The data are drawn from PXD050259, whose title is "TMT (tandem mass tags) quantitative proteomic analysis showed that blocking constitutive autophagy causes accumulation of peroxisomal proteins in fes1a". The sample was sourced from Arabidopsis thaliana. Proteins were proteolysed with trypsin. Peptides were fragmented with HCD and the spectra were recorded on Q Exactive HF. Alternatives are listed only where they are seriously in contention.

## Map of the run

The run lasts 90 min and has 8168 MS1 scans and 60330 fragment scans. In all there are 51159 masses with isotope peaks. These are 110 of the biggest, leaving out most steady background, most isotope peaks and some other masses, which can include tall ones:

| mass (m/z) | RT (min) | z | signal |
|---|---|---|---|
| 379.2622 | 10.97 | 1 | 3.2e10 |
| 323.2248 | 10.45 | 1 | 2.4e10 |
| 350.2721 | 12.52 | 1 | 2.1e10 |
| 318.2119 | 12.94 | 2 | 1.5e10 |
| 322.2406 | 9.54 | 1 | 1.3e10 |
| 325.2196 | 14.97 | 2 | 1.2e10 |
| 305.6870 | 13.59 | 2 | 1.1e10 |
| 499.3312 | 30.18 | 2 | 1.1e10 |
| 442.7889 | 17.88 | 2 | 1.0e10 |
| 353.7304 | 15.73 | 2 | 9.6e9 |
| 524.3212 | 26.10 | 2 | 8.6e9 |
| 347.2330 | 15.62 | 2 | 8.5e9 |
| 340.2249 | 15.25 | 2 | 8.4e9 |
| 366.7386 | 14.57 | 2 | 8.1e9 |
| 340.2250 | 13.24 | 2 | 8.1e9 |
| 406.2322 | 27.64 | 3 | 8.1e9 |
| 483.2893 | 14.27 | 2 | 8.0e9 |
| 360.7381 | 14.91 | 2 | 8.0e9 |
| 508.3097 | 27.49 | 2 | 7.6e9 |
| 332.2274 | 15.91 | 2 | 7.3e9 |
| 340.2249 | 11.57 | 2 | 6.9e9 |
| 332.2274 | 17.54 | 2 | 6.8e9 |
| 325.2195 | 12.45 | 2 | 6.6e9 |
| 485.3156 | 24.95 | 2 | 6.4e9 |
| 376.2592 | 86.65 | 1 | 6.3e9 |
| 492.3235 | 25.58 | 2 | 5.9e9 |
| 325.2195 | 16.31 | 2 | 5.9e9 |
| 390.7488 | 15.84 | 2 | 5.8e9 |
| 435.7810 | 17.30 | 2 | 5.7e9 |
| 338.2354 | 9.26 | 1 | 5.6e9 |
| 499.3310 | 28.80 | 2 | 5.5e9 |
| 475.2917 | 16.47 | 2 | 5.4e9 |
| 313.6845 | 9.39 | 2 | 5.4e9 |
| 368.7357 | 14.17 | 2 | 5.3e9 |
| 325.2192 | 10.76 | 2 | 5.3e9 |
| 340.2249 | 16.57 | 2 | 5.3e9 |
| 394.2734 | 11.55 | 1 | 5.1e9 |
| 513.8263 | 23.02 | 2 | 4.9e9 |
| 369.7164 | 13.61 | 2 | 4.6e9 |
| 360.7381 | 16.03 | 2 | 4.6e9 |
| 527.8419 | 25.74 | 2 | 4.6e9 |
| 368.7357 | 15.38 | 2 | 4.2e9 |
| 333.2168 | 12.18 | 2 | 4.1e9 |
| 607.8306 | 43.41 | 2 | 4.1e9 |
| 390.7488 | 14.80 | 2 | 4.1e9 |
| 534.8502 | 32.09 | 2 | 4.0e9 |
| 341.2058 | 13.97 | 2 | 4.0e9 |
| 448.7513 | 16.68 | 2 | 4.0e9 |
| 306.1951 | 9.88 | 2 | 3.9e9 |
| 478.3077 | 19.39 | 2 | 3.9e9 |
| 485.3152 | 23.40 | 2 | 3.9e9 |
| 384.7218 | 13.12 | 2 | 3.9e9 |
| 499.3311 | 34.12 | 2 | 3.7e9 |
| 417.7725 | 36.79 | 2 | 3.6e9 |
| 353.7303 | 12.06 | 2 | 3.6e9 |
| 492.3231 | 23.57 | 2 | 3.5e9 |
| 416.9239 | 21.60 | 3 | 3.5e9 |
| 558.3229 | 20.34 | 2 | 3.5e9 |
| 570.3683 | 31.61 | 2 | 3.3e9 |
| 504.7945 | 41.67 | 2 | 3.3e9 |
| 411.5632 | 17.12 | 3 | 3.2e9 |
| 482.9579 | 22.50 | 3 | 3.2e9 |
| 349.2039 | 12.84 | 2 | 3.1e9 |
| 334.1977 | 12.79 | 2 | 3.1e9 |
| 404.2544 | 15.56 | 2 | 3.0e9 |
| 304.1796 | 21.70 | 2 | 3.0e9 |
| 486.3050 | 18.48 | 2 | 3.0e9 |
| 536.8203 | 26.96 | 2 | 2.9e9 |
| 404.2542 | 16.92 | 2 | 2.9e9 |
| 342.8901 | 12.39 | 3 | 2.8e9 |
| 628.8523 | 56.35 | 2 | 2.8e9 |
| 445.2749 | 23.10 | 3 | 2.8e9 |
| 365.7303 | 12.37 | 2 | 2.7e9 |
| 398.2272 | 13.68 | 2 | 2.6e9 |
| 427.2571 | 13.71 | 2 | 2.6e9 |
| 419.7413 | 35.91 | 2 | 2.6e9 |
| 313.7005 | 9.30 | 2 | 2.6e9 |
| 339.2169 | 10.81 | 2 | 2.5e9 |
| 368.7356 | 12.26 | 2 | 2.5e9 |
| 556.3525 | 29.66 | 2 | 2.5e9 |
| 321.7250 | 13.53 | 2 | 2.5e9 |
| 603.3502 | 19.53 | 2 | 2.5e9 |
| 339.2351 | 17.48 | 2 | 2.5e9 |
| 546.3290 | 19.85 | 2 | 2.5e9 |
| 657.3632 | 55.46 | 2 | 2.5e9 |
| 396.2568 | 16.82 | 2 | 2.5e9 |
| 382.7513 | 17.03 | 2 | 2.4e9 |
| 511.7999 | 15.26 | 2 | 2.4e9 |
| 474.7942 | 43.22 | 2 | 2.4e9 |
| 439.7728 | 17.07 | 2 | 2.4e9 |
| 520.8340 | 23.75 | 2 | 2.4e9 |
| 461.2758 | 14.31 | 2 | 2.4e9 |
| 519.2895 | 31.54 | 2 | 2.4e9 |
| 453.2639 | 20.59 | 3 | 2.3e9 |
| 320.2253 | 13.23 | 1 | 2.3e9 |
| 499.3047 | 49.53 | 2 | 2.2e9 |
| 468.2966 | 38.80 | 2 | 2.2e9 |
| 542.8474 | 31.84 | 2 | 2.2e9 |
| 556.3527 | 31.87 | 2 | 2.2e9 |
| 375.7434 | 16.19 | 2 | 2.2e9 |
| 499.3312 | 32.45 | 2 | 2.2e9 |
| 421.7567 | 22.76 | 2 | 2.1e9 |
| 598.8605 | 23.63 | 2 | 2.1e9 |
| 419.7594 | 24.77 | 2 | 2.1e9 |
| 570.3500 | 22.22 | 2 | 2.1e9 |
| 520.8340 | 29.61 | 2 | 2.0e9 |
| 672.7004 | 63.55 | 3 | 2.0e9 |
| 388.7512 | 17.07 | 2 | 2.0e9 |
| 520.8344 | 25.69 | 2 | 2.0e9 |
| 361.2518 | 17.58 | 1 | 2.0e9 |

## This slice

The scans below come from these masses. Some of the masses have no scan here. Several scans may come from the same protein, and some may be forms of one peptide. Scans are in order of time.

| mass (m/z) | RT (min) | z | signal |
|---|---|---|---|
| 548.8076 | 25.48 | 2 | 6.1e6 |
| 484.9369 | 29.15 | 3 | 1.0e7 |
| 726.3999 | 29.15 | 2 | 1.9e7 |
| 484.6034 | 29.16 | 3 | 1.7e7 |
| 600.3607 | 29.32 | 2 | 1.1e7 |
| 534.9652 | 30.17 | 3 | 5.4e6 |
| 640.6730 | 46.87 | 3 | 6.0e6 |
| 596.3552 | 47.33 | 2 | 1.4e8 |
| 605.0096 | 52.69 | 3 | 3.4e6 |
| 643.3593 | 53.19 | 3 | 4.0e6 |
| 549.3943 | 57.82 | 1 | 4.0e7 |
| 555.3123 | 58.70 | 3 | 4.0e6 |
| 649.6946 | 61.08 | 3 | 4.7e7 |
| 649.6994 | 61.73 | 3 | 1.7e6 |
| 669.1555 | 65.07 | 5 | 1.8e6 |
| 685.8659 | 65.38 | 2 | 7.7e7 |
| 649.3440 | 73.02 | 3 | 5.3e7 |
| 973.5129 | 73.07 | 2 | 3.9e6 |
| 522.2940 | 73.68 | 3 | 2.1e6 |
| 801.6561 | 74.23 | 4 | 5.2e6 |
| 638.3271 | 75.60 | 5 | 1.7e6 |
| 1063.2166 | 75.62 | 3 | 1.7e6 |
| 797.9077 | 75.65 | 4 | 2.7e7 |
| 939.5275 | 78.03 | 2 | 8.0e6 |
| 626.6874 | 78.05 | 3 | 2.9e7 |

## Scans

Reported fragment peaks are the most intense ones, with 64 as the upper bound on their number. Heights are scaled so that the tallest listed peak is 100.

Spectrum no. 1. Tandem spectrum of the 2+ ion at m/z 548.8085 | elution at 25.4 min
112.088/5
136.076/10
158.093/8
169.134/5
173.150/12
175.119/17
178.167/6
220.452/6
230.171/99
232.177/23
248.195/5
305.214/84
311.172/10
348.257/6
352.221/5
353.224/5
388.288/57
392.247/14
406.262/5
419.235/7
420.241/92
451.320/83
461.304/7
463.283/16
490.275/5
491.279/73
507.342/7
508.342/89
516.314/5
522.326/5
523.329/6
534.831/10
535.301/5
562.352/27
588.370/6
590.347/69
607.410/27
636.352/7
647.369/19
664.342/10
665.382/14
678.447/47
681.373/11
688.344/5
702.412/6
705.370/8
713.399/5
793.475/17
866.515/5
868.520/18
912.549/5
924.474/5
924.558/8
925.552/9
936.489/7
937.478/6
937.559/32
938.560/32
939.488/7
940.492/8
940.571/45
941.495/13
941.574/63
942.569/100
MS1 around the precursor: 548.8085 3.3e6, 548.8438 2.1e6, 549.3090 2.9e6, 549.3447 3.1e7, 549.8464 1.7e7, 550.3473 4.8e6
Annotated peaks: 175.119 -> y1 +R | 705.370 -> y6 | 392.247 -> b1 +(+304.21)-S | 588.370 -> b3 +PV | 702.412 -> b4 +N | 158.093 -> y1-NH3 | 688.344 -> y6-NH3 | 461.304 -> a2 | 112.088 -> immonium R-NH3 | 136.076 -> immonium Y | 305.214 -> tag ion
Call: (+304.21)-SPVNYGR (0.50)

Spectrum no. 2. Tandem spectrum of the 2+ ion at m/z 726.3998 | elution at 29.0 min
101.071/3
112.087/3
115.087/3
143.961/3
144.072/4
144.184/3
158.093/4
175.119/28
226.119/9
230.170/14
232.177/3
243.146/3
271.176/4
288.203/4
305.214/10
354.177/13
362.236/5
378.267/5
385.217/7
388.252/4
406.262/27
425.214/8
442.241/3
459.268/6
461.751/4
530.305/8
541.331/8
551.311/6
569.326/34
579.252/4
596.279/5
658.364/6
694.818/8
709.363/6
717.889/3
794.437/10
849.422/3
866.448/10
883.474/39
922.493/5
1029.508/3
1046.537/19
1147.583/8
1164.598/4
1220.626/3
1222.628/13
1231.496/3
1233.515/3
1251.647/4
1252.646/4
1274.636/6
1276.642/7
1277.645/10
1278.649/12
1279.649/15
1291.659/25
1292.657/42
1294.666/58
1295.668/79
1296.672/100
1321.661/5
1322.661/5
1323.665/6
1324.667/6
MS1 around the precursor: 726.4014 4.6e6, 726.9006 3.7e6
Annotated peaks: 175.119 -> y1 +R | 288.203 -> y2 +I | 459.268 -> y4 +GN | 530.305 -> y5 +A | 658.364 -> y6 +Q | 883.474 -> y8 +PQ | 442.241 -> y8++ | 1046.537 -> y9 +Y | 406.262 -> b1 +(+304.21)-T | 569.326 -> b2 +Y | 794.437 -> b4 +PQ | 922.493 -> b5 +Q | 1164.598 -> b8 +AGN | 158.093 -> y1-NH3 | 271.176 -> y2-NH3 | 385.217 -> y3-NH3 | 866.448 -> y8-NH3 | 1029.508 -> y9-NH3 | 551.311 -> b2-H2O | 378.267 -> a1 | 541.331 -> a2 | 717.889 -> p-NH3++ | 354.177 -> internal-PQQ | 425.214 -> internal-PQQA | 596.279 -> internal-PQQAGN | 101.071 -> immonium Q | 112.087 -> immonium R-NH3 | 305.214 -> tag ion
Call: (+304.21)-TYPQQAGNIR (0.99)

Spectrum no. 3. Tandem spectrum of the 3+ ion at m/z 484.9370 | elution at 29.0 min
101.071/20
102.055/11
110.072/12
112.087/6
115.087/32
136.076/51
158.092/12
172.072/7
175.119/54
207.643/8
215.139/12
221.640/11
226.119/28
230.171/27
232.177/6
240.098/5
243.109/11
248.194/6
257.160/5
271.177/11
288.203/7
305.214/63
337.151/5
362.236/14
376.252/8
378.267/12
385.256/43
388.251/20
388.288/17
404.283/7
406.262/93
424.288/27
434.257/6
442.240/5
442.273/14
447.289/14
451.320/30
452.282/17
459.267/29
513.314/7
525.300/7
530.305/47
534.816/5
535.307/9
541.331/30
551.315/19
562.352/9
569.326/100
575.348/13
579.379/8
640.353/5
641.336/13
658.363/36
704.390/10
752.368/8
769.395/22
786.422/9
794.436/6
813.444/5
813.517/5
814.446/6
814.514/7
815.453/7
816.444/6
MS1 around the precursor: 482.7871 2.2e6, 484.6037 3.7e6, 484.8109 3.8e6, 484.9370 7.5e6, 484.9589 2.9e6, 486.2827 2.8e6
Annotated peaks: 175.119 -> y1 +R | 288.203 -> y2 +I | 459.267 -> y4 +GN | 530.305 -> y5 +A | 658.363 -> y6 +Q | 786.422 -> y7 +Q | 442.240 -> y8++ +P | 406.262 -> b1 +(+304.21)-T | 569.326 -> b2 +Y | 794.436 -> b4 +PQ | 158.092 -> y1-NH3 | 271.177 -> y2-NH3 | 641.336 -> y6-NH3 | 769.395 -> y7-NH3 | 551.315 -> b2-H2O | 378.267 -> a1 | 541.331 -> a2 | 172.072 -> internal-GN | 226.119 -> internal-PQ | 243.109 -> internal-AGN | 101.071 -> immonium Q | 112.087 -> immonium R-NH3 | 136.076 -> immonium Y | 305.214 -> tag ion
Call: (+304.21)-TYPQQAGNIR isolated at M+1 (0.99)

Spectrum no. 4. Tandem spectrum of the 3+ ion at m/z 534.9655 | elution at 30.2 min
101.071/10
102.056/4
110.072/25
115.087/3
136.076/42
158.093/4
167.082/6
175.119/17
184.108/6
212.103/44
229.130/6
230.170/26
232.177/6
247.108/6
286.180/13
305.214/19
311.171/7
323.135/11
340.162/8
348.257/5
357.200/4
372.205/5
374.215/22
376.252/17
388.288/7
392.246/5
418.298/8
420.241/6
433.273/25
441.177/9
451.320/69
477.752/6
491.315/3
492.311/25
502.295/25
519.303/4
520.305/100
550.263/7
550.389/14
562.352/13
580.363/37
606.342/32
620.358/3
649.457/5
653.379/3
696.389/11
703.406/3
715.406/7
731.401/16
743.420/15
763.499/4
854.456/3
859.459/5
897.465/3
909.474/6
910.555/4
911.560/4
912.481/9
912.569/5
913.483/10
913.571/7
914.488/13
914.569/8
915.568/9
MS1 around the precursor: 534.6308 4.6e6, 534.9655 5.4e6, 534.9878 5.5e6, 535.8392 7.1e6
Annotated peaks: 451.320 -> y1 +K(+304.21) | 580.363 -> y2 +E | 743.420 -> y3 +Y | 376.252 -> b1 +(+304.21)-A | 433.273 -> b2 +G | 520.305 -> b3 +S | 731.401 -> b5 +PN | 859.459 -> b6 +Q | 562.352 -> y2-H2O | 854.456 -> y4-NH3 | 502.295 -> b3-H2O | 348.257 -> a1 | 492.311 -> a3 | 703.406 -> a5 | 184.108 -> internal-PN-CO | 212.103 -> internal-PN | 340.162 -> internal-PNQ | 101.071 -> immonium Q | 102.056 -> immonium E | 136.076 -> immonium Y | 305.214 -> tag ion
Call: (+304.21)-AGSPNQYEK(+304.21) isolated at M+1 (0.99)

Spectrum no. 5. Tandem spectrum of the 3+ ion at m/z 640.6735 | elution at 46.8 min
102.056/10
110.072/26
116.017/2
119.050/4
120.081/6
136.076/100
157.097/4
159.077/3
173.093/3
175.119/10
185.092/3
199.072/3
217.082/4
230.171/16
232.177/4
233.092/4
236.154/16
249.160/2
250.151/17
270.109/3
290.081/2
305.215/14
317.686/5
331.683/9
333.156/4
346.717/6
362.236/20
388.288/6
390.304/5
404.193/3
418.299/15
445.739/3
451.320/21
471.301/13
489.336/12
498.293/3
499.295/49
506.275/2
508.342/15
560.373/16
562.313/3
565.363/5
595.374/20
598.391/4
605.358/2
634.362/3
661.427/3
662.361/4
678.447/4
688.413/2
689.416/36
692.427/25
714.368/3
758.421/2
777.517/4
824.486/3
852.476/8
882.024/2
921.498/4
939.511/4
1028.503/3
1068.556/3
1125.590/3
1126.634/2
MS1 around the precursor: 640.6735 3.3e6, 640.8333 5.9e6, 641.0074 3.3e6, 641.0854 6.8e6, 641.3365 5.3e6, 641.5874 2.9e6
Annotated peaks: 451.320 -> y1 +K(+304.21) | 508.342 -> y2 +G | 595.374 -> y3 +S | 692.427 -> y4 +P | 346.717 -> y4++ | 418.299 -> b1 +(+304.21)-I | 489.336 -> b2 +A | 560.373 -> b3 +A | 689.416 -> b4 +E | 852.476 -> b5 +Y | 939.511 -> b6 +S | 1068.556 -> b7 +E | 921.498 -> b6-H2O | 390.304 -> a1 | 824.486 -> a5 | 157.097 -> internal-PS-CO | 185.092 -> internal-PS | 199.072 -> internal-SE-H2O | 217.082 -> internal-SE | 290.081 -> internal-EC(+57.02) | 102.056 -> immonium E | 136.076 -> immonium Y | 305.215 -> tag ion
Call: (+304.21)-IAAEYSEC(+57.02)PSGK(+304.21) (0.99)

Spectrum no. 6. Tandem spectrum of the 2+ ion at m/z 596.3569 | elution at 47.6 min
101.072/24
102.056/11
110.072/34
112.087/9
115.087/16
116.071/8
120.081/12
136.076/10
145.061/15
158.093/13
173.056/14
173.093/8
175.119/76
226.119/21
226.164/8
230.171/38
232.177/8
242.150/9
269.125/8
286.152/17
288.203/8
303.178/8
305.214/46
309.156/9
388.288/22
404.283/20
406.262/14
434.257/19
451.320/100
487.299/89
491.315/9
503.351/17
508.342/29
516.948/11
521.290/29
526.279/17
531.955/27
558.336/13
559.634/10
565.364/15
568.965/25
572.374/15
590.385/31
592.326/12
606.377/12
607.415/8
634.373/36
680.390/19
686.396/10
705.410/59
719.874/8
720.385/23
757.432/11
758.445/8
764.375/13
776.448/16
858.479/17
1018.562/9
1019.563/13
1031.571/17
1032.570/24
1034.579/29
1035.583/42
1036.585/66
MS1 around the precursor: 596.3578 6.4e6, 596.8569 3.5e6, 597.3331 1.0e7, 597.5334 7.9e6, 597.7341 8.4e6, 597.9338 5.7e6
Annotated peaks: 175.119 -> y1 +R | 303.178 -> y2 +Q | 487.299 -> y4 +AL | 491.315 -> b2 +(+304.21)-SV | 590.385 -> b3 +V | 705.410 -> b4 +D | 776.448 -> b5 +A | 158.093 -> y1-NH3 | 286.152 -> y2-NH3 | 572.374 -> b3-H2O | 758.445 -> b5-H2O | 101.072 -> immonium Q | 112.087 -> immonium R-NH3 | 305.214 -> tag ion
Call: (+304.21)-SVVDALQR (0.80); or (+304.21)-SVVDAIQR (0.10)
The sequence fits with Ile and with Leu.

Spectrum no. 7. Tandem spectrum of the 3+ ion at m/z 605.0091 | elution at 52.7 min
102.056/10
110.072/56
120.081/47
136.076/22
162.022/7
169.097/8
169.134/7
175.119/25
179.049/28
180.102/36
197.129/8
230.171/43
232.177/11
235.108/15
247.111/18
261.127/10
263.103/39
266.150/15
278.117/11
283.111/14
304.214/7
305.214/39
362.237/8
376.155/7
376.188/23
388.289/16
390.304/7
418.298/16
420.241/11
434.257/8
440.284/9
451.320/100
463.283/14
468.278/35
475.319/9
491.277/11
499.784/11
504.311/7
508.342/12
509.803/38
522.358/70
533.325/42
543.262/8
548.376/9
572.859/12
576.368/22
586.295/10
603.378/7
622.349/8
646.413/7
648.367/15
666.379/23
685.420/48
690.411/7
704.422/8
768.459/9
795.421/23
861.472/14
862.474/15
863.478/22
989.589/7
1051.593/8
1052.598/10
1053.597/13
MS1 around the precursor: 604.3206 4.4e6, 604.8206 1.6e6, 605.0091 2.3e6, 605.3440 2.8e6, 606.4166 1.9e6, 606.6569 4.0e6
Annotated peaks: 451.320 -> y1 +K(+304.21) | 304.214 -> y2++ +R | 509.803 -> y6++ | 420.241 -> b1 +(+304.21)-D | 795.421 -> b4 +FLD | 120.081 -> immonium F | 305.214 -> tag ion
Call: (+304.21)-DFLDPAQDRK(+304.21) (0.40)

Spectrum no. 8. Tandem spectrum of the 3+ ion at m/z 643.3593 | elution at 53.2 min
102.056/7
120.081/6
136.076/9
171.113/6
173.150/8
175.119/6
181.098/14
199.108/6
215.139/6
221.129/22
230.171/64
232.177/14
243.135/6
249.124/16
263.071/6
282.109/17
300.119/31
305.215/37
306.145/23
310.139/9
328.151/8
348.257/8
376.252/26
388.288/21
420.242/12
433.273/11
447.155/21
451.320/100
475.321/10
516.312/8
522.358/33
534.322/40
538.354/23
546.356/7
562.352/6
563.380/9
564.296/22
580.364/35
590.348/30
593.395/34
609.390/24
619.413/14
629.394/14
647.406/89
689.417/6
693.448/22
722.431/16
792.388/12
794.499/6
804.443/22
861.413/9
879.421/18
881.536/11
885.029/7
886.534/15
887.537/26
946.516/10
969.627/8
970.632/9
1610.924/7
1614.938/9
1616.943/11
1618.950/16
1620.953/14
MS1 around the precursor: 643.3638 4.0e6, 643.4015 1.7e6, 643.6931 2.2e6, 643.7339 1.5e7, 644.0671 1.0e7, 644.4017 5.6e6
Annotated peaks: 451.320 -> y1 +K(+304.21) | 522.358 -> y2 +A | 593.395 -> y3 +A | 722.431 -> y4 +E | 433.273 -> b2 +(+304.21)-GA | 534.322 -> b3 +T | 647.406 -> b4 +L | 946.516 -> b7 +PSD | 516.312 -> b3-H2O | 629.394 -> b4-H2O | 619.413 -> a4 | 282.109 -> internal-PSD-H2O | 300.119 -> internal-PSD | 447.155 -> internal-PSDM(+15.99) | 102.056 -> immonium E | 305.215 -> tag ion
Call: (+304.21)-GATLPSDM(+15.99)LEAAK(+304.21) (0.98)
Further peaks fit a co-eluting peptide: (+304.21)-AVDVDK(+304.21)LEK(+304.21) [z=3] - 475.321 -> b2 | 580.364 -> y2 | 590.348 -> b3 | 689.417 -> b4 | 693.448 -> y3 | 804.443 -> b5

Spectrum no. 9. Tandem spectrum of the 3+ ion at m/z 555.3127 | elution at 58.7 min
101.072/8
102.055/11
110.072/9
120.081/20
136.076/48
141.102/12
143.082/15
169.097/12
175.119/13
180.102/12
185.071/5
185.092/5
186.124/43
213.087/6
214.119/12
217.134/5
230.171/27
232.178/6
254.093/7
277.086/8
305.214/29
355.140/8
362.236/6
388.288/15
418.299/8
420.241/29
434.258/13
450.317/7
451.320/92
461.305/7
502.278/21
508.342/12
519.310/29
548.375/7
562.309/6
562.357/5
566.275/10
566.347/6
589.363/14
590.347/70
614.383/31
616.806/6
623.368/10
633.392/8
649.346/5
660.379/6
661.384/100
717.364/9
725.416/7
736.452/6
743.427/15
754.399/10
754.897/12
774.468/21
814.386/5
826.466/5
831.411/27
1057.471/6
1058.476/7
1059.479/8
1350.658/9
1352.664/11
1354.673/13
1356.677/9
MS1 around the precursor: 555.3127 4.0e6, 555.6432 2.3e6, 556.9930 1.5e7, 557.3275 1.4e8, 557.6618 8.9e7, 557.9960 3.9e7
Annotated peaks: 451.320 -> y1 +K(+304.21) | 614.383 -> y2 +Y | 743.427 -> y3 +E | 502.278 -> y5++ +LM(+15.99) | 420.241 -> b1 +(+304.21)-D | 519.310 -> b2 +V | 590.347 -> b3 +A | 661.384 -> b4 +A | 774.468 -> b5 +L | 725.416 -> y3-H2O | 826.466 -> y4-CH4SO | 562.357 -> a3 | 633.392 -> a4 | 143.082 -> internal-AA | 277.086 -> internal-M(+15.99)E | 102.055 -> immonium E | 136.076 -> immonium Y | 305.214 -> tag ion
Call: (+304.21)-DVAALM(+15.99)EYK(+304.21) (0.99)

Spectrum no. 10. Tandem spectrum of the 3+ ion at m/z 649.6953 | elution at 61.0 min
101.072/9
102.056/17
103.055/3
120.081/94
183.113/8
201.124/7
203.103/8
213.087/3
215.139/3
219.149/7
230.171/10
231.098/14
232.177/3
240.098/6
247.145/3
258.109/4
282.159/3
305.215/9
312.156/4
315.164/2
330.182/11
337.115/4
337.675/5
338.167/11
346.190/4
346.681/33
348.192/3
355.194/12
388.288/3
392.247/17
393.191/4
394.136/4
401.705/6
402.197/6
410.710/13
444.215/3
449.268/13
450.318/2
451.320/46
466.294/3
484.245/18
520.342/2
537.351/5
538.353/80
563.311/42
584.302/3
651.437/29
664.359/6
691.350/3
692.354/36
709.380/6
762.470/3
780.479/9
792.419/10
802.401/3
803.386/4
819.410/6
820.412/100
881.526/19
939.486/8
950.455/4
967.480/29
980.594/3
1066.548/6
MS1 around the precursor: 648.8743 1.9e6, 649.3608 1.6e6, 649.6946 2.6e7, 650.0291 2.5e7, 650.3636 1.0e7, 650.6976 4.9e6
Annotated peaks: 451.320 -> y1 +K(+304.21) | 538.353 -> y2 +S | 651.437 -> y3 +L | 780.479 -> y4 +E | 881.526 -> y5 +T | 980.594 -> y6 +V | 392.247 -> b1 +(+304.21)-S | 449.268 -> b2 +G | 563.311 -> b3 +N | 692.354 -> b4 +E | 820.412 -> b5 +Q | 967.480 -> b6 +F | 1066.548 -> b7 +V | 520.342 -> y2-H2O | 762.470 -> y4-H2O | 802.401 -> b5-H2O | 803.386 -> b5-NH3 | 950.455 -> b6-NH3 | 664.359 -> a4 | 792.419 -> a5 | 939.486 -> a6 | 183.113 -> internal-VT-H2O | 201.124 -> internal-VT | 203.103 -> internal-TE-CO | 213.087 -> internal-TE-H2O | 219.149 -> internal-FV-CO | 231.098 -> internal-TE | 240.098 -> internal-EQ-H2O | 247.145 -> internal-FV | 258.109 -> internal-EQ | 330.182 -> internal-FVT-H2O | 348.192 -> internal-FVT | 101.072 -> immonium Q | 102.056 -> immonium E | 120.081 -> immonium F | 305.215 -> tag ion
Call: (+304.21)-SGNEQFVTELSK(+304.21) (0.99)

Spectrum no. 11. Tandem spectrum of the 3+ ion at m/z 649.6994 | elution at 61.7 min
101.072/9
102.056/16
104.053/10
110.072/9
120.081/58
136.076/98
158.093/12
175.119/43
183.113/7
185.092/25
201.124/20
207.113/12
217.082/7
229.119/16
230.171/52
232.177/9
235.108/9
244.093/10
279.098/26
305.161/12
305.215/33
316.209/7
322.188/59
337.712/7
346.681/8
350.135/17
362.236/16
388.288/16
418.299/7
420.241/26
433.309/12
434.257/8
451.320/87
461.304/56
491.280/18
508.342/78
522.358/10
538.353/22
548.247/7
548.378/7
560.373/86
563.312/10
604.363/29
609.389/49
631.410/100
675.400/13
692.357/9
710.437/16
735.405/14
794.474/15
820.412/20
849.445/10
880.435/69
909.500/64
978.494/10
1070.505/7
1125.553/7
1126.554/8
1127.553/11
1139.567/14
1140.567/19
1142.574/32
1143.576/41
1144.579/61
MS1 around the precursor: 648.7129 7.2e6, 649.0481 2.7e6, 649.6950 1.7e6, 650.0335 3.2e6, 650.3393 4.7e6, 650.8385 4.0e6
Same precursor as scan 10. The peaks in common include scan 10's b3, b4, b5, y1 and y2.
Annotated peaks: 451.320 -> y1 +K(+304.21) | 538.353 -> y2 +S | 563.312 -> b3 +(+304.21)-SGN | 692.357 -> b4 +E | 820.412 -> b5 +Q | 433.309 -> y1-H2O | 101.072 -> immonium Q | 102.056 -> immonium E | 120.081 -> immonium F | 305.215 -> tag ion
Call: (+304.21)-SGNEQFVTELSK(+304.21) (0.65); or (+304.21)-GVIGPTM(+15.99)VIEELGRR (0.05)
Another sequence also explains some of the peaks.

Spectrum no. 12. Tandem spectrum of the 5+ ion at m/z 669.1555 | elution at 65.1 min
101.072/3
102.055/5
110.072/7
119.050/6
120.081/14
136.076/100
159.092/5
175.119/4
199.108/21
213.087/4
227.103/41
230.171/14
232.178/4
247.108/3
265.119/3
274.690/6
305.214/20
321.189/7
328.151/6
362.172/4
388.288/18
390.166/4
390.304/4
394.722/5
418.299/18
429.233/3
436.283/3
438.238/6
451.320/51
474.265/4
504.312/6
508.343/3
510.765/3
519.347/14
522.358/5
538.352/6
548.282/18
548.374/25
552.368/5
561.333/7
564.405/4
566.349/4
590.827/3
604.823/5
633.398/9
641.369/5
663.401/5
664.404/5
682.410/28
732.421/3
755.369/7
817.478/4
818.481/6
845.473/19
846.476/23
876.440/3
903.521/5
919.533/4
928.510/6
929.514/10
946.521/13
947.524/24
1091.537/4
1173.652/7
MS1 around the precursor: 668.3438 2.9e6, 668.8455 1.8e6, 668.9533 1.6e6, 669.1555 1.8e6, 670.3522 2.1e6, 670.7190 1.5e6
Annotated peaks: 451.320 -> y1 +K(+304.21) | 548.374 -> y2 +P | 274.690 -> y2++ | 663.401 -> y3 +D | 504.312 -> b3 +(+304.21)-GAA | 641.369 -> b4 +H | 321.189 -> b4++ | 394.722 -> b5++ +F | 438.238 -> b6++ +S | 548.282 -> b8++ +YG | 604.823 -> b9++ +I | 755.369 -> b12++ +ADD | 429.233 -> b6-H2O++ | 510.765 -> b7-H2O++ | 101.072 -> immonium Q | 110.072 -> immonium H | 120.081 -> immonium F | 136.076 -> immonium Y | 305.214 -> tag ion | 664.404 -> y3 isotope
Call: (+304.21)-GAAHFSYGIADDLDDTK(+304.21)YQDPK(+304.21) isolated at M+2 (0.90)

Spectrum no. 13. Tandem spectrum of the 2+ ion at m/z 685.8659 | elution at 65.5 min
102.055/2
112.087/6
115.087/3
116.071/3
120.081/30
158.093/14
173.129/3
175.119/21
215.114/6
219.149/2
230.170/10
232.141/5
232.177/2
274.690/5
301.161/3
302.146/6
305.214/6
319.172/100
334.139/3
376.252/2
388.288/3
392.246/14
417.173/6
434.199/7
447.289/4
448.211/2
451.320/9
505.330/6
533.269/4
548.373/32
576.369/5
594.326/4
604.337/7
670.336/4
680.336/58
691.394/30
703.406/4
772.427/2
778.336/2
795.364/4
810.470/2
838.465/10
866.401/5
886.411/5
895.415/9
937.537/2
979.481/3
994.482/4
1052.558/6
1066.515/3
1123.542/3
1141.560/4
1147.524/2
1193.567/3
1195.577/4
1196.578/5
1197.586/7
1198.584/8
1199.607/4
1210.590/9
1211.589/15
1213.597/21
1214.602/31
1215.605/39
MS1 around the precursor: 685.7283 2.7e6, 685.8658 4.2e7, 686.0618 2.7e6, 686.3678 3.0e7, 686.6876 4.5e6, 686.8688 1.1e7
Annotated peaks: 175.119 -> y1 +R | 232.141 -> y2 +G | 319.172 -> y3 +S | 434.199 -> y4 +D | 533.269 -> y5 +V | 680.336 -> y6 +F | 795.364 -> y7 +D | 866.401 -> y8 +A | 979.481 -> y9 +I | 392.246 -> b1 +(+304.21)-S | 505.330 -> b2 +I | 576.369 -> b3 +A | 691.394 -> b4 +D | 838.465 -> b5 +F | 937.537 -> b6 +V | 1052.558 -> b7 +D | 158.093 -> y1-NH3 | 215.114 -> y2-NH3 | 301.161 -> y3-H2O | 302.146 -> y3-NH3 | 417.173 -> y4-NH3 | 778.336 -> y7-NH3 | 548.373 -> a3 | 810.470 -> a5 | 334.139 -> internal-ADF | 112.087 -> immonium R-NH3 | 120.081 -> immonium F | 305.214 -> tag ion
Call: (+304.21)-SIADFVDSGR (0.99)

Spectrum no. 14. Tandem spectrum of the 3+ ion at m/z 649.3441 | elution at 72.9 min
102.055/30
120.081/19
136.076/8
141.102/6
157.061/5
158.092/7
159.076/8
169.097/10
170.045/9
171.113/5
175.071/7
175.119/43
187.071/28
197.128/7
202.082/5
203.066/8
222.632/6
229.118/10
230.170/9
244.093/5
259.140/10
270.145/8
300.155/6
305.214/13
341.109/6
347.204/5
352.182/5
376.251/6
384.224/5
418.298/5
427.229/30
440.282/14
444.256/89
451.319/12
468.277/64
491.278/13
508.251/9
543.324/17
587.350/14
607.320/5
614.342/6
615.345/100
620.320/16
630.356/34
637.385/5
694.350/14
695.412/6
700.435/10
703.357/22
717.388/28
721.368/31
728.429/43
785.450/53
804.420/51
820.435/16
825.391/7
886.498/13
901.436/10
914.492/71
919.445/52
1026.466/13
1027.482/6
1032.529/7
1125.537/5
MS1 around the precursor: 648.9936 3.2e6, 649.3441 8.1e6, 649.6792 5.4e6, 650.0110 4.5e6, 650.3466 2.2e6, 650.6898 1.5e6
Annotated peaks: 175.119 -> y1 +R | 347.204 -> y3 +AT | 444.256 -> y4 +P | 222.632 -> y4++ | 543.324 -> y5 +V | 630.356 -> y6 +S | 717.388 -> y7 +S | 804.420 -> y8 +S | 919.445 -> y9 +D | 1032.529 -> y10 +I | 468.277 -> b1 +(+304.21)-Y | 615.345 -> b2 +F | 728.429 -> b3 +I | 785.450 -> b4 +G | 914.492 -> b5 +E | 158.092 -> y1-NH3 | 259.140 -> y2-NH3 | 427.229 -> y4-NH3 | 901.436 -> y9-H2O | 508.251 -> y10-NH3++ | 440.282 -> a1 | 587.350 -> a2 | 700.435 -> a3 | 886.498 -> a5 | 141.102 -> internal-PA-CO | 157.061 -> internal-SS-H2O | 159.076 -> internal-GE-CO | 169.097 -> internal-PA | 171.113 -> internal-IG | 175.071 -> internal-SS | 187.071 -> internal-GE | 197.128 -> internal-VP | 203.066 -> internal-DS | 229.118 -> internal-ID | 270.145 -> internal-PAT | 300.155 -> internal-IGE | 102.055 -> immonium E | 120.081 -> immonium F | 136.076 -> immonium Y | 305.214 -> tag ion
Call: (+304.21)-YFIGEIDSSSVPATR (0.99)

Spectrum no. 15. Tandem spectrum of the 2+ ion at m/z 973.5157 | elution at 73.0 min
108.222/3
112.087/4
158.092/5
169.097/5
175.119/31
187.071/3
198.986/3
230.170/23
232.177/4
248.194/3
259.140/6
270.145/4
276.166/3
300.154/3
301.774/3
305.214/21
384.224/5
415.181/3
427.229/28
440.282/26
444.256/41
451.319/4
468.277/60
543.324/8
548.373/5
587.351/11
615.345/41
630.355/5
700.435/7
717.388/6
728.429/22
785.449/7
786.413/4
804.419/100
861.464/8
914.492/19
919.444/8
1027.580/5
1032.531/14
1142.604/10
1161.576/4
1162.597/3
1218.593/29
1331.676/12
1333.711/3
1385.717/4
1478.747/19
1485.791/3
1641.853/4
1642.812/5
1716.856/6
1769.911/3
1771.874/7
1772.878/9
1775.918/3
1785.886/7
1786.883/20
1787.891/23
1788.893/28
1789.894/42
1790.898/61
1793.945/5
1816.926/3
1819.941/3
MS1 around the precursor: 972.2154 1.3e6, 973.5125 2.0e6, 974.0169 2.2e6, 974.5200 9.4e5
Same neutral mass as scan 14, at another charge and at about the same time. Recurring here: scan 14's y1, y4, y5, y6, y7, y8, y9 and y10.
Annotated peaks: 175.119 -> y1 +R | 276.166 -> y2 +T | 444.256 -> y4 +PA | 543.324 -> y5 +V | 630.355 -> y6 +S | 717.388 -> y7 +S | 804.419 -> y8 +S | 919.444 -> y9 +D | 1032.531 -> y10 +I | 1161.576 -> y11 +E | 1218.593 -> y12 +G | 1331.676 -> y13 +I | 1478.747 -> y14 +F | 468.277 -> b1 +(+304.21)-Y | 615.345 -> b2 +F | 728.429 -> b3 +I | 785.449 -> b4 +G | 914.492 -> b5 +E | 1027.580 -> b6 +I | 1142.604 -> b7 +D | 158.092 -> y1-NH3 | 259.140 -> y2-NH3 | 427.229 -> y4-NH3 | 786.413 -> y8-H2O | 440.282 -> a1 | 587.351 -> a2 | 700.435 -> a3 | 169.097 -> internal-PA | 187.071 -> internal-GE | 270.145 -> internal-PAT | 300.154 -> internal-IGE | 415.181 -> internal-GEID | 112.087 -> immonium R-NH3 | 305.214 -> tag ion
Call: (+304.21)-YFIGEIDSSSVPATR (0.99)

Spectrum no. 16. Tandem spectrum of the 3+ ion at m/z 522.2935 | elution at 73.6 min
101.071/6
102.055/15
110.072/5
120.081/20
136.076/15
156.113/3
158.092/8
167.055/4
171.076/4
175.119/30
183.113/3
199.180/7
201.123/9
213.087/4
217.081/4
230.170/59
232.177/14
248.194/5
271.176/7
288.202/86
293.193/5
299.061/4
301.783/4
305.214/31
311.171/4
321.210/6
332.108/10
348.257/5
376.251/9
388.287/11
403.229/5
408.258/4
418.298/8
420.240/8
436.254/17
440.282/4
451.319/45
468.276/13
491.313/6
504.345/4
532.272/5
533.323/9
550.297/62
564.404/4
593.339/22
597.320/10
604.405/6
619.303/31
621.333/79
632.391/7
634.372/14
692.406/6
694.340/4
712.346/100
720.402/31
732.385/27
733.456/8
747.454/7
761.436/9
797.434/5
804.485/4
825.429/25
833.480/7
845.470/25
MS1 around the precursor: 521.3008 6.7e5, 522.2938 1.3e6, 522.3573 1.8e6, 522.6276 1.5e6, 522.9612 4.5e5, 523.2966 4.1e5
Annotated peaks: 175.119 -> y1 +R | 288.202 -> y2 +I | 403.229 -> y3 +D | 532.272 -> y4 +E | 619.303 -> y5 +S | 732.385 -> y6 +L | 845.470 -> y7 +L | 436.254 -> b1 +(+304.21)-M | 550.297 -> b2 +N | 621.333 -> b3 +A | 720.402 -> b4 +V | 833.480 -> b5 +L | 158.092 -> y1-NH3 | 271.176 -> y2-NH3 | 408.258 -> a1 | 593.339 -> a3 | 692.406 -> a4 | 183.113 -> internal-LS-H2O | 201.123 -> internal-LS | 217.081 -> internal-SE | 332.108 -> internal-SED | 102.055 -> immonium E | 305.214 -> tag ion
Call: (+304.21)-MNAVLLSEDIR (0.99)

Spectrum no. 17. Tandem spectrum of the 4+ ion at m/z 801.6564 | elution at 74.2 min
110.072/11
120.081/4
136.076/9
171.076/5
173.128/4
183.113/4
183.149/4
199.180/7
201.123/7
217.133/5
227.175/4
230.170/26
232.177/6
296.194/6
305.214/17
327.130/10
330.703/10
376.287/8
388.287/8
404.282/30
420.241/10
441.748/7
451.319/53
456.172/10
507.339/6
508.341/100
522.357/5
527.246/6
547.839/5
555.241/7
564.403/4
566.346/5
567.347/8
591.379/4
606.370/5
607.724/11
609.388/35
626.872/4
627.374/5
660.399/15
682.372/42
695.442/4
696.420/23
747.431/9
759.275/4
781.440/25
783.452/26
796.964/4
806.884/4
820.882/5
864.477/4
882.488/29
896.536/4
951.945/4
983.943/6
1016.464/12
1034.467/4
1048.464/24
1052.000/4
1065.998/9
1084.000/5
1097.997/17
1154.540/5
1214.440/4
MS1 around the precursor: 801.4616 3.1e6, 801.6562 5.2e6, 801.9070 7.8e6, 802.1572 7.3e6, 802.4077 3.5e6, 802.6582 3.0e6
Annotated peaks: 451.319 -> y1 +K(+304.21) | 508.341 -> y2 +G | 609.388 -> y3 +T | 696.420 -> y4 +S | 783.452 -> y5 +S | 896.536 -> y6 +L | 404.282 -> b1 +(+304.21)-V | 567.347 -> b2 +Y | 682.372 -> b3 +D | 781.440 -> b4 +V | 882.488 -> b5 +T | 820.882 -> b11++ | 983.943 -> b15++ | 1048.464 -> b16++ +E | 1097.997 -> b17++ +V | 1154.540 -> b18++ +L | 591.379 -> y3-H2O | 296.194 -> y3-H2O++ | 864.477 -> b5-H2O | 376.287 -> a1 | 173.128 -> internal-VT-CO | 183.113 -> internal-VT-H2O | 199.180 -> internal-LL-CO | 201.123 -> internal-VT | 227.175 -> internal-LL | 327.130 -> internal-PGGD | 456.172 -> internal-PGGDE | 555.241 -> internal-PGGDEV | 759.275 -> internal-PFM(+15.99)DDH | 110.072 -> immonium H | 120.081 -> immonium F | 136.076 -> immonium Y | 305.214 -> tag ion
Call: (+304.21)-VYDVTPFM(+15.99)DDHPGGDEVLLSSTGK(+304.21) (0.99)

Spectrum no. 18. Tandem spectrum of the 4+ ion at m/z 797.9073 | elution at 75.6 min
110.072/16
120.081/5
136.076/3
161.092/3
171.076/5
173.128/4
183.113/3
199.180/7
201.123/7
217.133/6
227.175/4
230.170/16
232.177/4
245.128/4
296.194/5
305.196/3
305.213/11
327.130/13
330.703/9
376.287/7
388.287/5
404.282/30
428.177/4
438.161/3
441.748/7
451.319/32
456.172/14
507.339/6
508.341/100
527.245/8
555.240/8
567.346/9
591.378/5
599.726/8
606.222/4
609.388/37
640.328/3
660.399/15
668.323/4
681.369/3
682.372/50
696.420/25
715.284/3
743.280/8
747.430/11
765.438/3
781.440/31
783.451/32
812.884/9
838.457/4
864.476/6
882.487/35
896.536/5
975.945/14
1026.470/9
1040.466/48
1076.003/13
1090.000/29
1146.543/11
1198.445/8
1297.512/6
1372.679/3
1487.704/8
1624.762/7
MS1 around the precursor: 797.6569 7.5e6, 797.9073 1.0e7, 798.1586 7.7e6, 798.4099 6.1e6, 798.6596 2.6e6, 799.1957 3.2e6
Annotated peaks: 451.319 -> y1 +K(+304.21) | 508.341 -> y2 +G | 609.388 -> y3 +T | 305.196 -> y3++ | 696.420 -> y4 +S | 783.451 -> y5 +S | 896.536 -> y6 +L | 404.282 -> b1 +(+304.21)-V | 567.346 -> b2 +Y | 682.372 -> b3 +D | 781.440 -> b4 +V | 882.487 -> b5 +T | 1372.679 -> b9 | 1487.704 -> b10 +D | 1624.762 -> b11 +H | 812.884 -> b11++ | 975.945 -> b15++ | 1040.466 -> b16++ +E | 1090.000 -> b17++ +V | 1146.543 -> b18++ +L | 591.378 -> y3-H2O | 296.194 -> y3-H2O++ | 765.438 -> y5-H2O | 864.476 -> b5-H2O | 376.287 -> a1 | 173.128 -> internal-VT-CO | 183.113 -> internal-VT-H2O | 199.180 -> internal-LL-CO | 201.123 -> internal-VT | 217.133 -> internal-PF-CO | 227.175 -> internal-LL | 245.128 -> internal-PF | 327.130 -> internal-PGGD | 456.172 -> internal-PGGDE | 555.240 -> internal-PGGDEV | 606.222 -> internal-PFMDD | 743.280 -> internal-PFMDDH | 110.072 -> immonium H | 120.081 -> immonium F | 136.076 -> immonium Y | 305.213 -> tag ion
Call: (+304.21)-VYDVTPFMDDHPGGDEVLLSSTGK(+304.21) isolated at M+1 (0.99)

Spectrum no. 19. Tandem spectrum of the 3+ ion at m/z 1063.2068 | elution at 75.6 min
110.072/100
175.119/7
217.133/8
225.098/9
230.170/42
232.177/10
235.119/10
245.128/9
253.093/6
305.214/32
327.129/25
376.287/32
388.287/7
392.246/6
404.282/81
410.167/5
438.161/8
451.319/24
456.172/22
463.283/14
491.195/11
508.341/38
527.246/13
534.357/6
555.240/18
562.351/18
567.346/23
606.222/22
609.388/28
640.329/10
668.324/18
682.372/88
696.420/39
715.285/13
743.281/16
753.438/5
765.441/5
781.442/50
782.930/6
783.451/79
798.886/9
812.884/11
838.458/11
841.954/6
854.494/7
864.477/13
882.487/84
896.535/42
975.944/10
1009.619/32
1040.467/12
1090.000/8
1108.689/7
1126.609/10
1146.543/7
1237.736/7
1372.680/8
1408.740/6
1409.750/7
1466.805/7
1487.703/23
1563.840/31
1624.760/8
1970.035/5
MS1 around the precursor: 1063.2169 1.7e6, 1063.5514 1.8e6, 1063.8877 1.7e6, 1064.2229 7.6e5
Relative to scan 17, the neutral mass is about 16.00 Da lighter. Recurring here: scan 17's b4, b5, y1, y2, y3, y4, y5 and y6. Shifted by that mass, divided by the ion's charge: scan 17's b11++ to 812.884, b15++ to 975.944, b16++ to 1040.467, b17++ to 1090.000, b18++ to 1146.543.
Annotated peaks: 451.319 -> y1 +K(+304.21) | 508.341 -> y2 +G | 609.388 -> y3 +T | 696.420 -> y4 +S | 783.451 -> y5 +S | 896.535 -> y6 +L | 1009.619 -> y7 +L | 1108.689 -> y8 +V | 1237.736 -> y9 +E | 1466.805 -> y12 +GGD | 1563.840 -> y13 +P | 404.282 -> b1 +(+304.21)-V | 567.346 -> b2 +Y | 682.372 -> b3 +D | 781.442 -> b4 +V | 882.487 -> b5 +T | 1126.609 -> b7 +PF | 1372.680 -> b9 +MD | 1487.703 -> b10 +D | 1624.760 -> b11 +H | 812.884 -> b11++ | 975.944 -> b15++ | 1040.467 -> b16++ +E | 1090.000 -> b17++ +V | 1146.543 -> b18++ +L | 765.441 -> y5-H2O | 841.954 -> y14-H2O++ | 864.477 -> b5-H2O | 376.287 -> a1 | 854.494 -> a5 | 217.133 -> internal-PF-CO | 225.098 -> internal-DH-CO | 235.119 -> internal-HP | 245.128 -> internal-PF | 253.093 -> internal-DH | 327.129 -> internal-PGGD | 456.172 -> internal-PGGDE | 491.195 -> internal-PFMD | 555.240 -> internal-PGGDEV | 606.222 -> internal-PFMDD | 743.281 -> internal-PFMDDH | 110.072 -> immonium H | 305.214 -> tag ion
Call: (+304.21)-VYDVTPFMDDHPGGDEVLLSSTGK(+304.21) (0.99)

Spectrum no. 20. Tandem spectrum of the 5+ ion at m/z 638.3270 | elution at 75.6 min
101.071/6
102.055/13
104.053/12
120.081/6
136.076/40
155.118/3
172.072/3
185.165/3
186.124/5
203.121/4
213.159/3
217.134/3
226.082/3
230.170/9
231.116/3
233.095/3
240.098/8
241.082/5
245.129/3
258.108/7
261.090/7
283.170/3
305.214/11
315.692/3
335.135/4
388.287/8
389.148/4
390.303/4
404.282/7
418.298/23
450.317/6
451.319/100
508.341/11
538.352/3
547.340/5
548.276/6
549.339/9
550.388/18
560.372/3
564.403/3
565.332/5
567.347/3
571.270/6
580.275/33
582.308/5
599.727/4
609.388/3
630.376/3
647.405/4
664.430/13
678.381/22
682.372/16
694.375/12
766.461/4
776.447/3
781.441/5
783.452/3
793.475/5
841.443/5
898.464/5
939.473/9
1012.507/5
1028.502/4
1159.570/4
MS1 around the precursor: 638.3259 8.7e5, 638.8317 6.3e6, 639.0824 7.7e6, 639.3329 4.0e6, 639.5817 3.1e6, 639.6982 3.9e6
The same neutral mass as scan 19, at another charge and at about the same time. Shared peaks include that scan's b1, b2, b3, b4, y1, y2, y3 and y5.
Annotated peaks: 451.319 -> y1 +K(+304.21) | 508.341 -> y2 +G | 609.388 -> y3 +T | 783.452 -> y5 +SS | 404.282 -> b1 +(+304.21)-V | 567.347 -> b2 +Y | 682.372 -> b3 +D | 781.441 -> b4 +V | 549.339 -> b2-H2O | 102.055 -> immonium E | 104.053 -> immonium M | 120.081 -> immonium F | 136.076 -> immonium Y | 305.214 -> tag ion
Call: (+304.21)-VYDVTPFMDDHPGGDEVLLSSTGK(+304.21) (0.90)
Further peaks fit a co-eluting peptide: (+304.21)-LM(+15.99)EYGNMLVMEQENVK(+304.21) [z=4] - 550.388 -> y2 | 565.332 -> b2 | 664.430 -> y3 | 694.375 -> b3 | 793.475 -> y4 | 1028.502 -> b6

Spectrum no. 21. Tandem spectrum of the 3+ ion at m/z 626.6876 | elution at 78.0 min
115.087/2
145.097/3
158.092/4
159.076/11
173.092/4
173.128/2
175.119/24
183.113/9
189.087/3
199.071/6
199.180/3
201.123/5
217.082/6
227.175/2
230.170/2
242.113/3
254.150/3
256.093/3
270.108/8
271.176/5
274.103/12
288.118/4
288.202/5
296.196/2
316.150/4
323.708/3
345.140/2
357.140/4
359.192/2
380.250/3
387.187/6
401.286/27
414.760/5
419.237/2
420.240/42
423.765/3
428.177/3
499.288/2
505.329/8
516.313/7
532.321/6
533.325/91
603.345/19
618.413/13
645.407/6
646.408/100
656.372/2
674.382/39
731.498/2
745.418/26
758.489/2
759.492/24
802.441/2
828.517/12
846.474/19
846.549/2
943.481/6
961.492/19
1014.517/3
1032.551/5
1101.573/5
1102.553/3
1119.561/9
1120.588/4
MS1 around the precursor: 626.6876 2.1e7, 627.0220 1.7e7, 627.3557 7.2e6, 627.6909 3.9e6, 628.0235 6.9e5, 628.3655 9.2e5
Annotated peaks: 175.119 -> y1 +R | 288.202 -> y2 +I | 401.286 -> y3 +L | 516.313 -> y4 +D | 603.345 -> y5 +S | 674.382 -> y6 +A | 745.418 -> y7 +A | 846.474 -> y8 +T | 961.492 -> y9 +D | 1119.561 -> y11 +SA | 420.240 -> b1 +(+304.21)-D | 533.325 -> b2 +L | 646.408 -> b3 +I | 759.492 -> b4 +L | 158.092 -> y1-NH3 | 271.176 -> y2-NH3 | 499.288 -> y4-NH3 | 656.372 -> y6-H2O | 943.481 -> y9-H2O | 1014.517 -> y10-H2O | 828.517 -> b5-H2O | 505.329 -> a2 | 618.413 -> a3 | 731.498 -> a4 | 145.097 -> internal-TA-CO | 159.076 -> internal-SA | 173.092 -> internal-TA | 173.128 -> internal-LS-CO | 183.113 -> internal-LS-H2O | 189.087 -> internal-DT-CO | 199.071 -> internal-DT-H2O | 199.180 -> internal-LI-CO | 201.123 -> internal-LS | 217.082 -> internal-DT | 227.175 -> internal-LI | 256.093 -> internal-SAD-H2O | 270.108 -> internal-ADT-H2O | 274.103 -> internal-SAD | 288.118 -> internal-ADT | 316.150 -> internal-SDL | 345.140 -> internal-AASD | 387.187 -> internal-LSAD
Call: (+304.21)-DLILSADTAASDLIR (0.99)

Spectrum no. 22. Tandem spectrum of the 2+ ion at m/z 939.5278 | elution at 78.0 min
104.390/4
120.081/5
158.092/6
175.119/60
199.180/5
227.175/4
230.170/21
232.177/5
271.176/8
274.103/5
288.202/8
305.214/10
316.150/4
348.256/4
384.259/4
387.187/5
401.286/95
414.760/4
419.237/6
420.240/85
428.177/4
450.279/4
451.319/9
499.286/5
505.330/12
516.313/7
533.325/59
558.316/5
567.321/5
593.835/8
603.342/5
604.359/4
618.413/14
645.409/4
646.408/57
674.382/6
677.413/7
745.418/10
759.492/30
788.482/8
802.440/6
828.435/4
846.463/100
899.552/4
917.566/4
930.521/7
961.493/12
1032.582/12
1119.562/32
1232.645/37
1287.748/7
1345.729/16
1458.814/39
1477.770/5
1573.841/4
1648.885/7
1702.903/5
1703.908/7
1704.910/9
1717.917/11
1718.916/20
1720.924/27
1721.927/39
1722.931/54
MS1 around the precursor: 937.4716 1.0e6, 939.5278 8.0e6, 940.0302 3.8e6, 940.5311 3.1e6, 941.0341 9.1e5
Same neutral mass as scan 21, in a different charge state and at about the same time. Shared peaks include scan 21's y3, y4, y5, y6, y7, y8, y9 and y11.
Annotated peaks: 175.119 -> y1 +R | 288.202 -> y2 +I | 401.286 -> y3 +L | 516.313 -> y4 +D | 603.342 -> y5 +S | 674.382 -> y6 +A | 745.418 -> y7 +A | 846.463 -> y8 +T | 961.493 -> y9 +D | 1119.562 -> y11 +SA | 1232.645 -> y12 +L | 1345.729 -> y13 +I | 1458.814 -> y14 +L | 420.240 -> b1 +(+304.21)-D | 533.325 -> b2 +L | 646.408 -> b3 +I | 759.492 -> b4 +L | 917.566 -> b6 +SA | 1032.582 -> b7 +D | 1477.770 -> b12 | 158.092 -> y1-NH3 | 271.176 -> y2-NH3 | 384.259 -> y3-NH3 | 499.286 -> y4-NH3 | 899.552 -> b6-H2O | 505.330 -> a2 | 618.413 -> a3 | 930.521 -> p-H2O++ | 199.180 -> internal-LI-CO | 227.175 -> internal-LI | 274.103 -> internal-SAD | 316.150 -> internal-SDL | 387.187 -> internal-LSAD | 305.214 -> tag ion
Call: (+304.21)-DLILSADTAASDLIR (0.99)

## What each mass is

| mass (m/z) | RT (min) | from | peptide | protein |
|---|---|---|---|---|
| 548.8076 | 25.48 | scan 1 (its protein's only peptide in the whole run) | (+304.21)-SPVNYGR (uncertain) | PDAT1, if the peptide is right (rests on one peptide) |
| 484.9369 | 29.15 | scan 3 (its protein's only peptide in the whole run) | (+304.21)-TYPQQAGNIR isolated at M+1 | ELF5A-3 (rests on one peptide) |
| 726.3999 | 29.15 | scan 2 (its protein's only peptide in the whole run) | (+304.21)-TYPQQAGNIR | ELF5A-3 (rests on one peptide) |
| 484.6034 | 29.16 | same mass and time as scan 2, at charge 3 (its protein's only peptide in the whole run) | (+304.21)-TYPQQAGNIR | ELF5A-3 (rests on one peptide) |
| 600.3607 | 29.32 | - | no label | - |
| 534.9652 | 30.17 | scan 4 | (+304.21)-AGSPNQYEK(+304.21) isolated at M+1 | OST48 |
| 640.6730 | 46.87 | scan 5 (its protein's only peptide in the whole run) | (+304.21)-IAAEYSEC(+57.02)PSGK(+304.21) | Peptidyl-prolyl cis-trans isomerase (A0A178WE75) (rests on one peptide) |
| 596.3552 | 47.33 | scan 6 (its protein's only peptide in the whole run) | (+304.21)-SVVDALQR (I or L uncertain) | CSLB4 (or a close relative) (rests on one peptide) |
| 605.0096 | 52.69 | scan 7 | (+304.21)-DFLDPAQDRK(+304.21) (only a guess) | UGT72B1, if the peptide is right |
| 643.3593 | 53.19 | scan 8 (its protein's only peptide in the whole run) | (+304.21)-GATLPSDM(+15.99)LEAAK(+304.21) | RE (rests on one peptide) |
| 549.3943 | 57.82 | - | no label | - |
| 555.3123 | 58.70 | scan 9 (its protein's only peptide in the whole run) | (+304.21)-DVAALM(+15.99)EYK(+304.21) | At5g08100 (rests on one peptide) |
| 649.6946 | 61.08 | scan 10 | (+304.21)-SGNEQFVTELSK(+304.21) | OST48 |
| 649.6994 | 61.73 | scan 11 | (+304.21)-SGNEQFVTELSK(+304.21) (uncertain) | OST48, if the peptide is right |
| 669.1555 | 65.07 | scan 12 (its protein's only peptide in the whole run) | (+304.21)-GAAHFSYGIADDLDDTK(+304.21)YQDPK(+304.21) isolated at M+2 | PDAT1 (rests on one peptide) |
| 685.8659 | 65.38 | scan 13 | (+304.21)-SIADFVDSGR | OST48 |
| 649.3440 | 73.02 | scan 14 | (+304.21)-YFIGEIDSSSVPATR | CYTB5-E |
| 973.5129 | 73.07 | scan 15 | (+304.21)-YFIGEIDSSSVPATR | CYTB5-E |
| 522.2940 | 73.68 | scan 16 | (+304.21)-MNAVLLSEDIR | UGT72B1 |
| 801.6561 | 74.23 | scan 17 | (+304.21)-VYDVTPFM(+15.99)DDHPGGDEVLLSSTGK(+304.21) | CYTB5-E |
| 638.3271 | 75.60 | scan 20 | (+304.21)-VYDVTPFMDDHPGGDEVLLSSTGK(+304.21) | CYTB5-E |
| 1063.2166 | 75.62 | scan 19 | (+304.21)-VYDVTPFMDDHPGGDEVLLSSTGK(+304.21) | CYTB5-E |
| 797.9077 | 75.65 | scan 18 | (+304.21)-VYDVTPFMDDHPGGDEVLLSSTGK(+304.21) isolated at M+1 | CYTB5-E |
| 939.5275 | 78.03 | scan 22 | (+304.21)-DLILSADTAASDLIR | OST48 |
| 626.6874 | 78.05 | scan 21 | (+304.21)-DLILSADTAASDLIR | OST48 |

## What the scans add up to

- Scans 4, 10, 13, 21 and 22: 4 peptides of Dolichyl-diphosphooligosaccharide--protein glycosyltransferase 48 kDa subunit (OST48, Q944K2). These scans cover residues 101-125 and 263-283 of its 437 residues. Scan 11 may belong here too.
- Scans 14, 15, 17, 18, 19 and 20: 2 peptides of Cytochrome b5 isoform E (CYTB5-E, Q42342). These scans cover residues 30-53 and 75-89 of its 134 residues.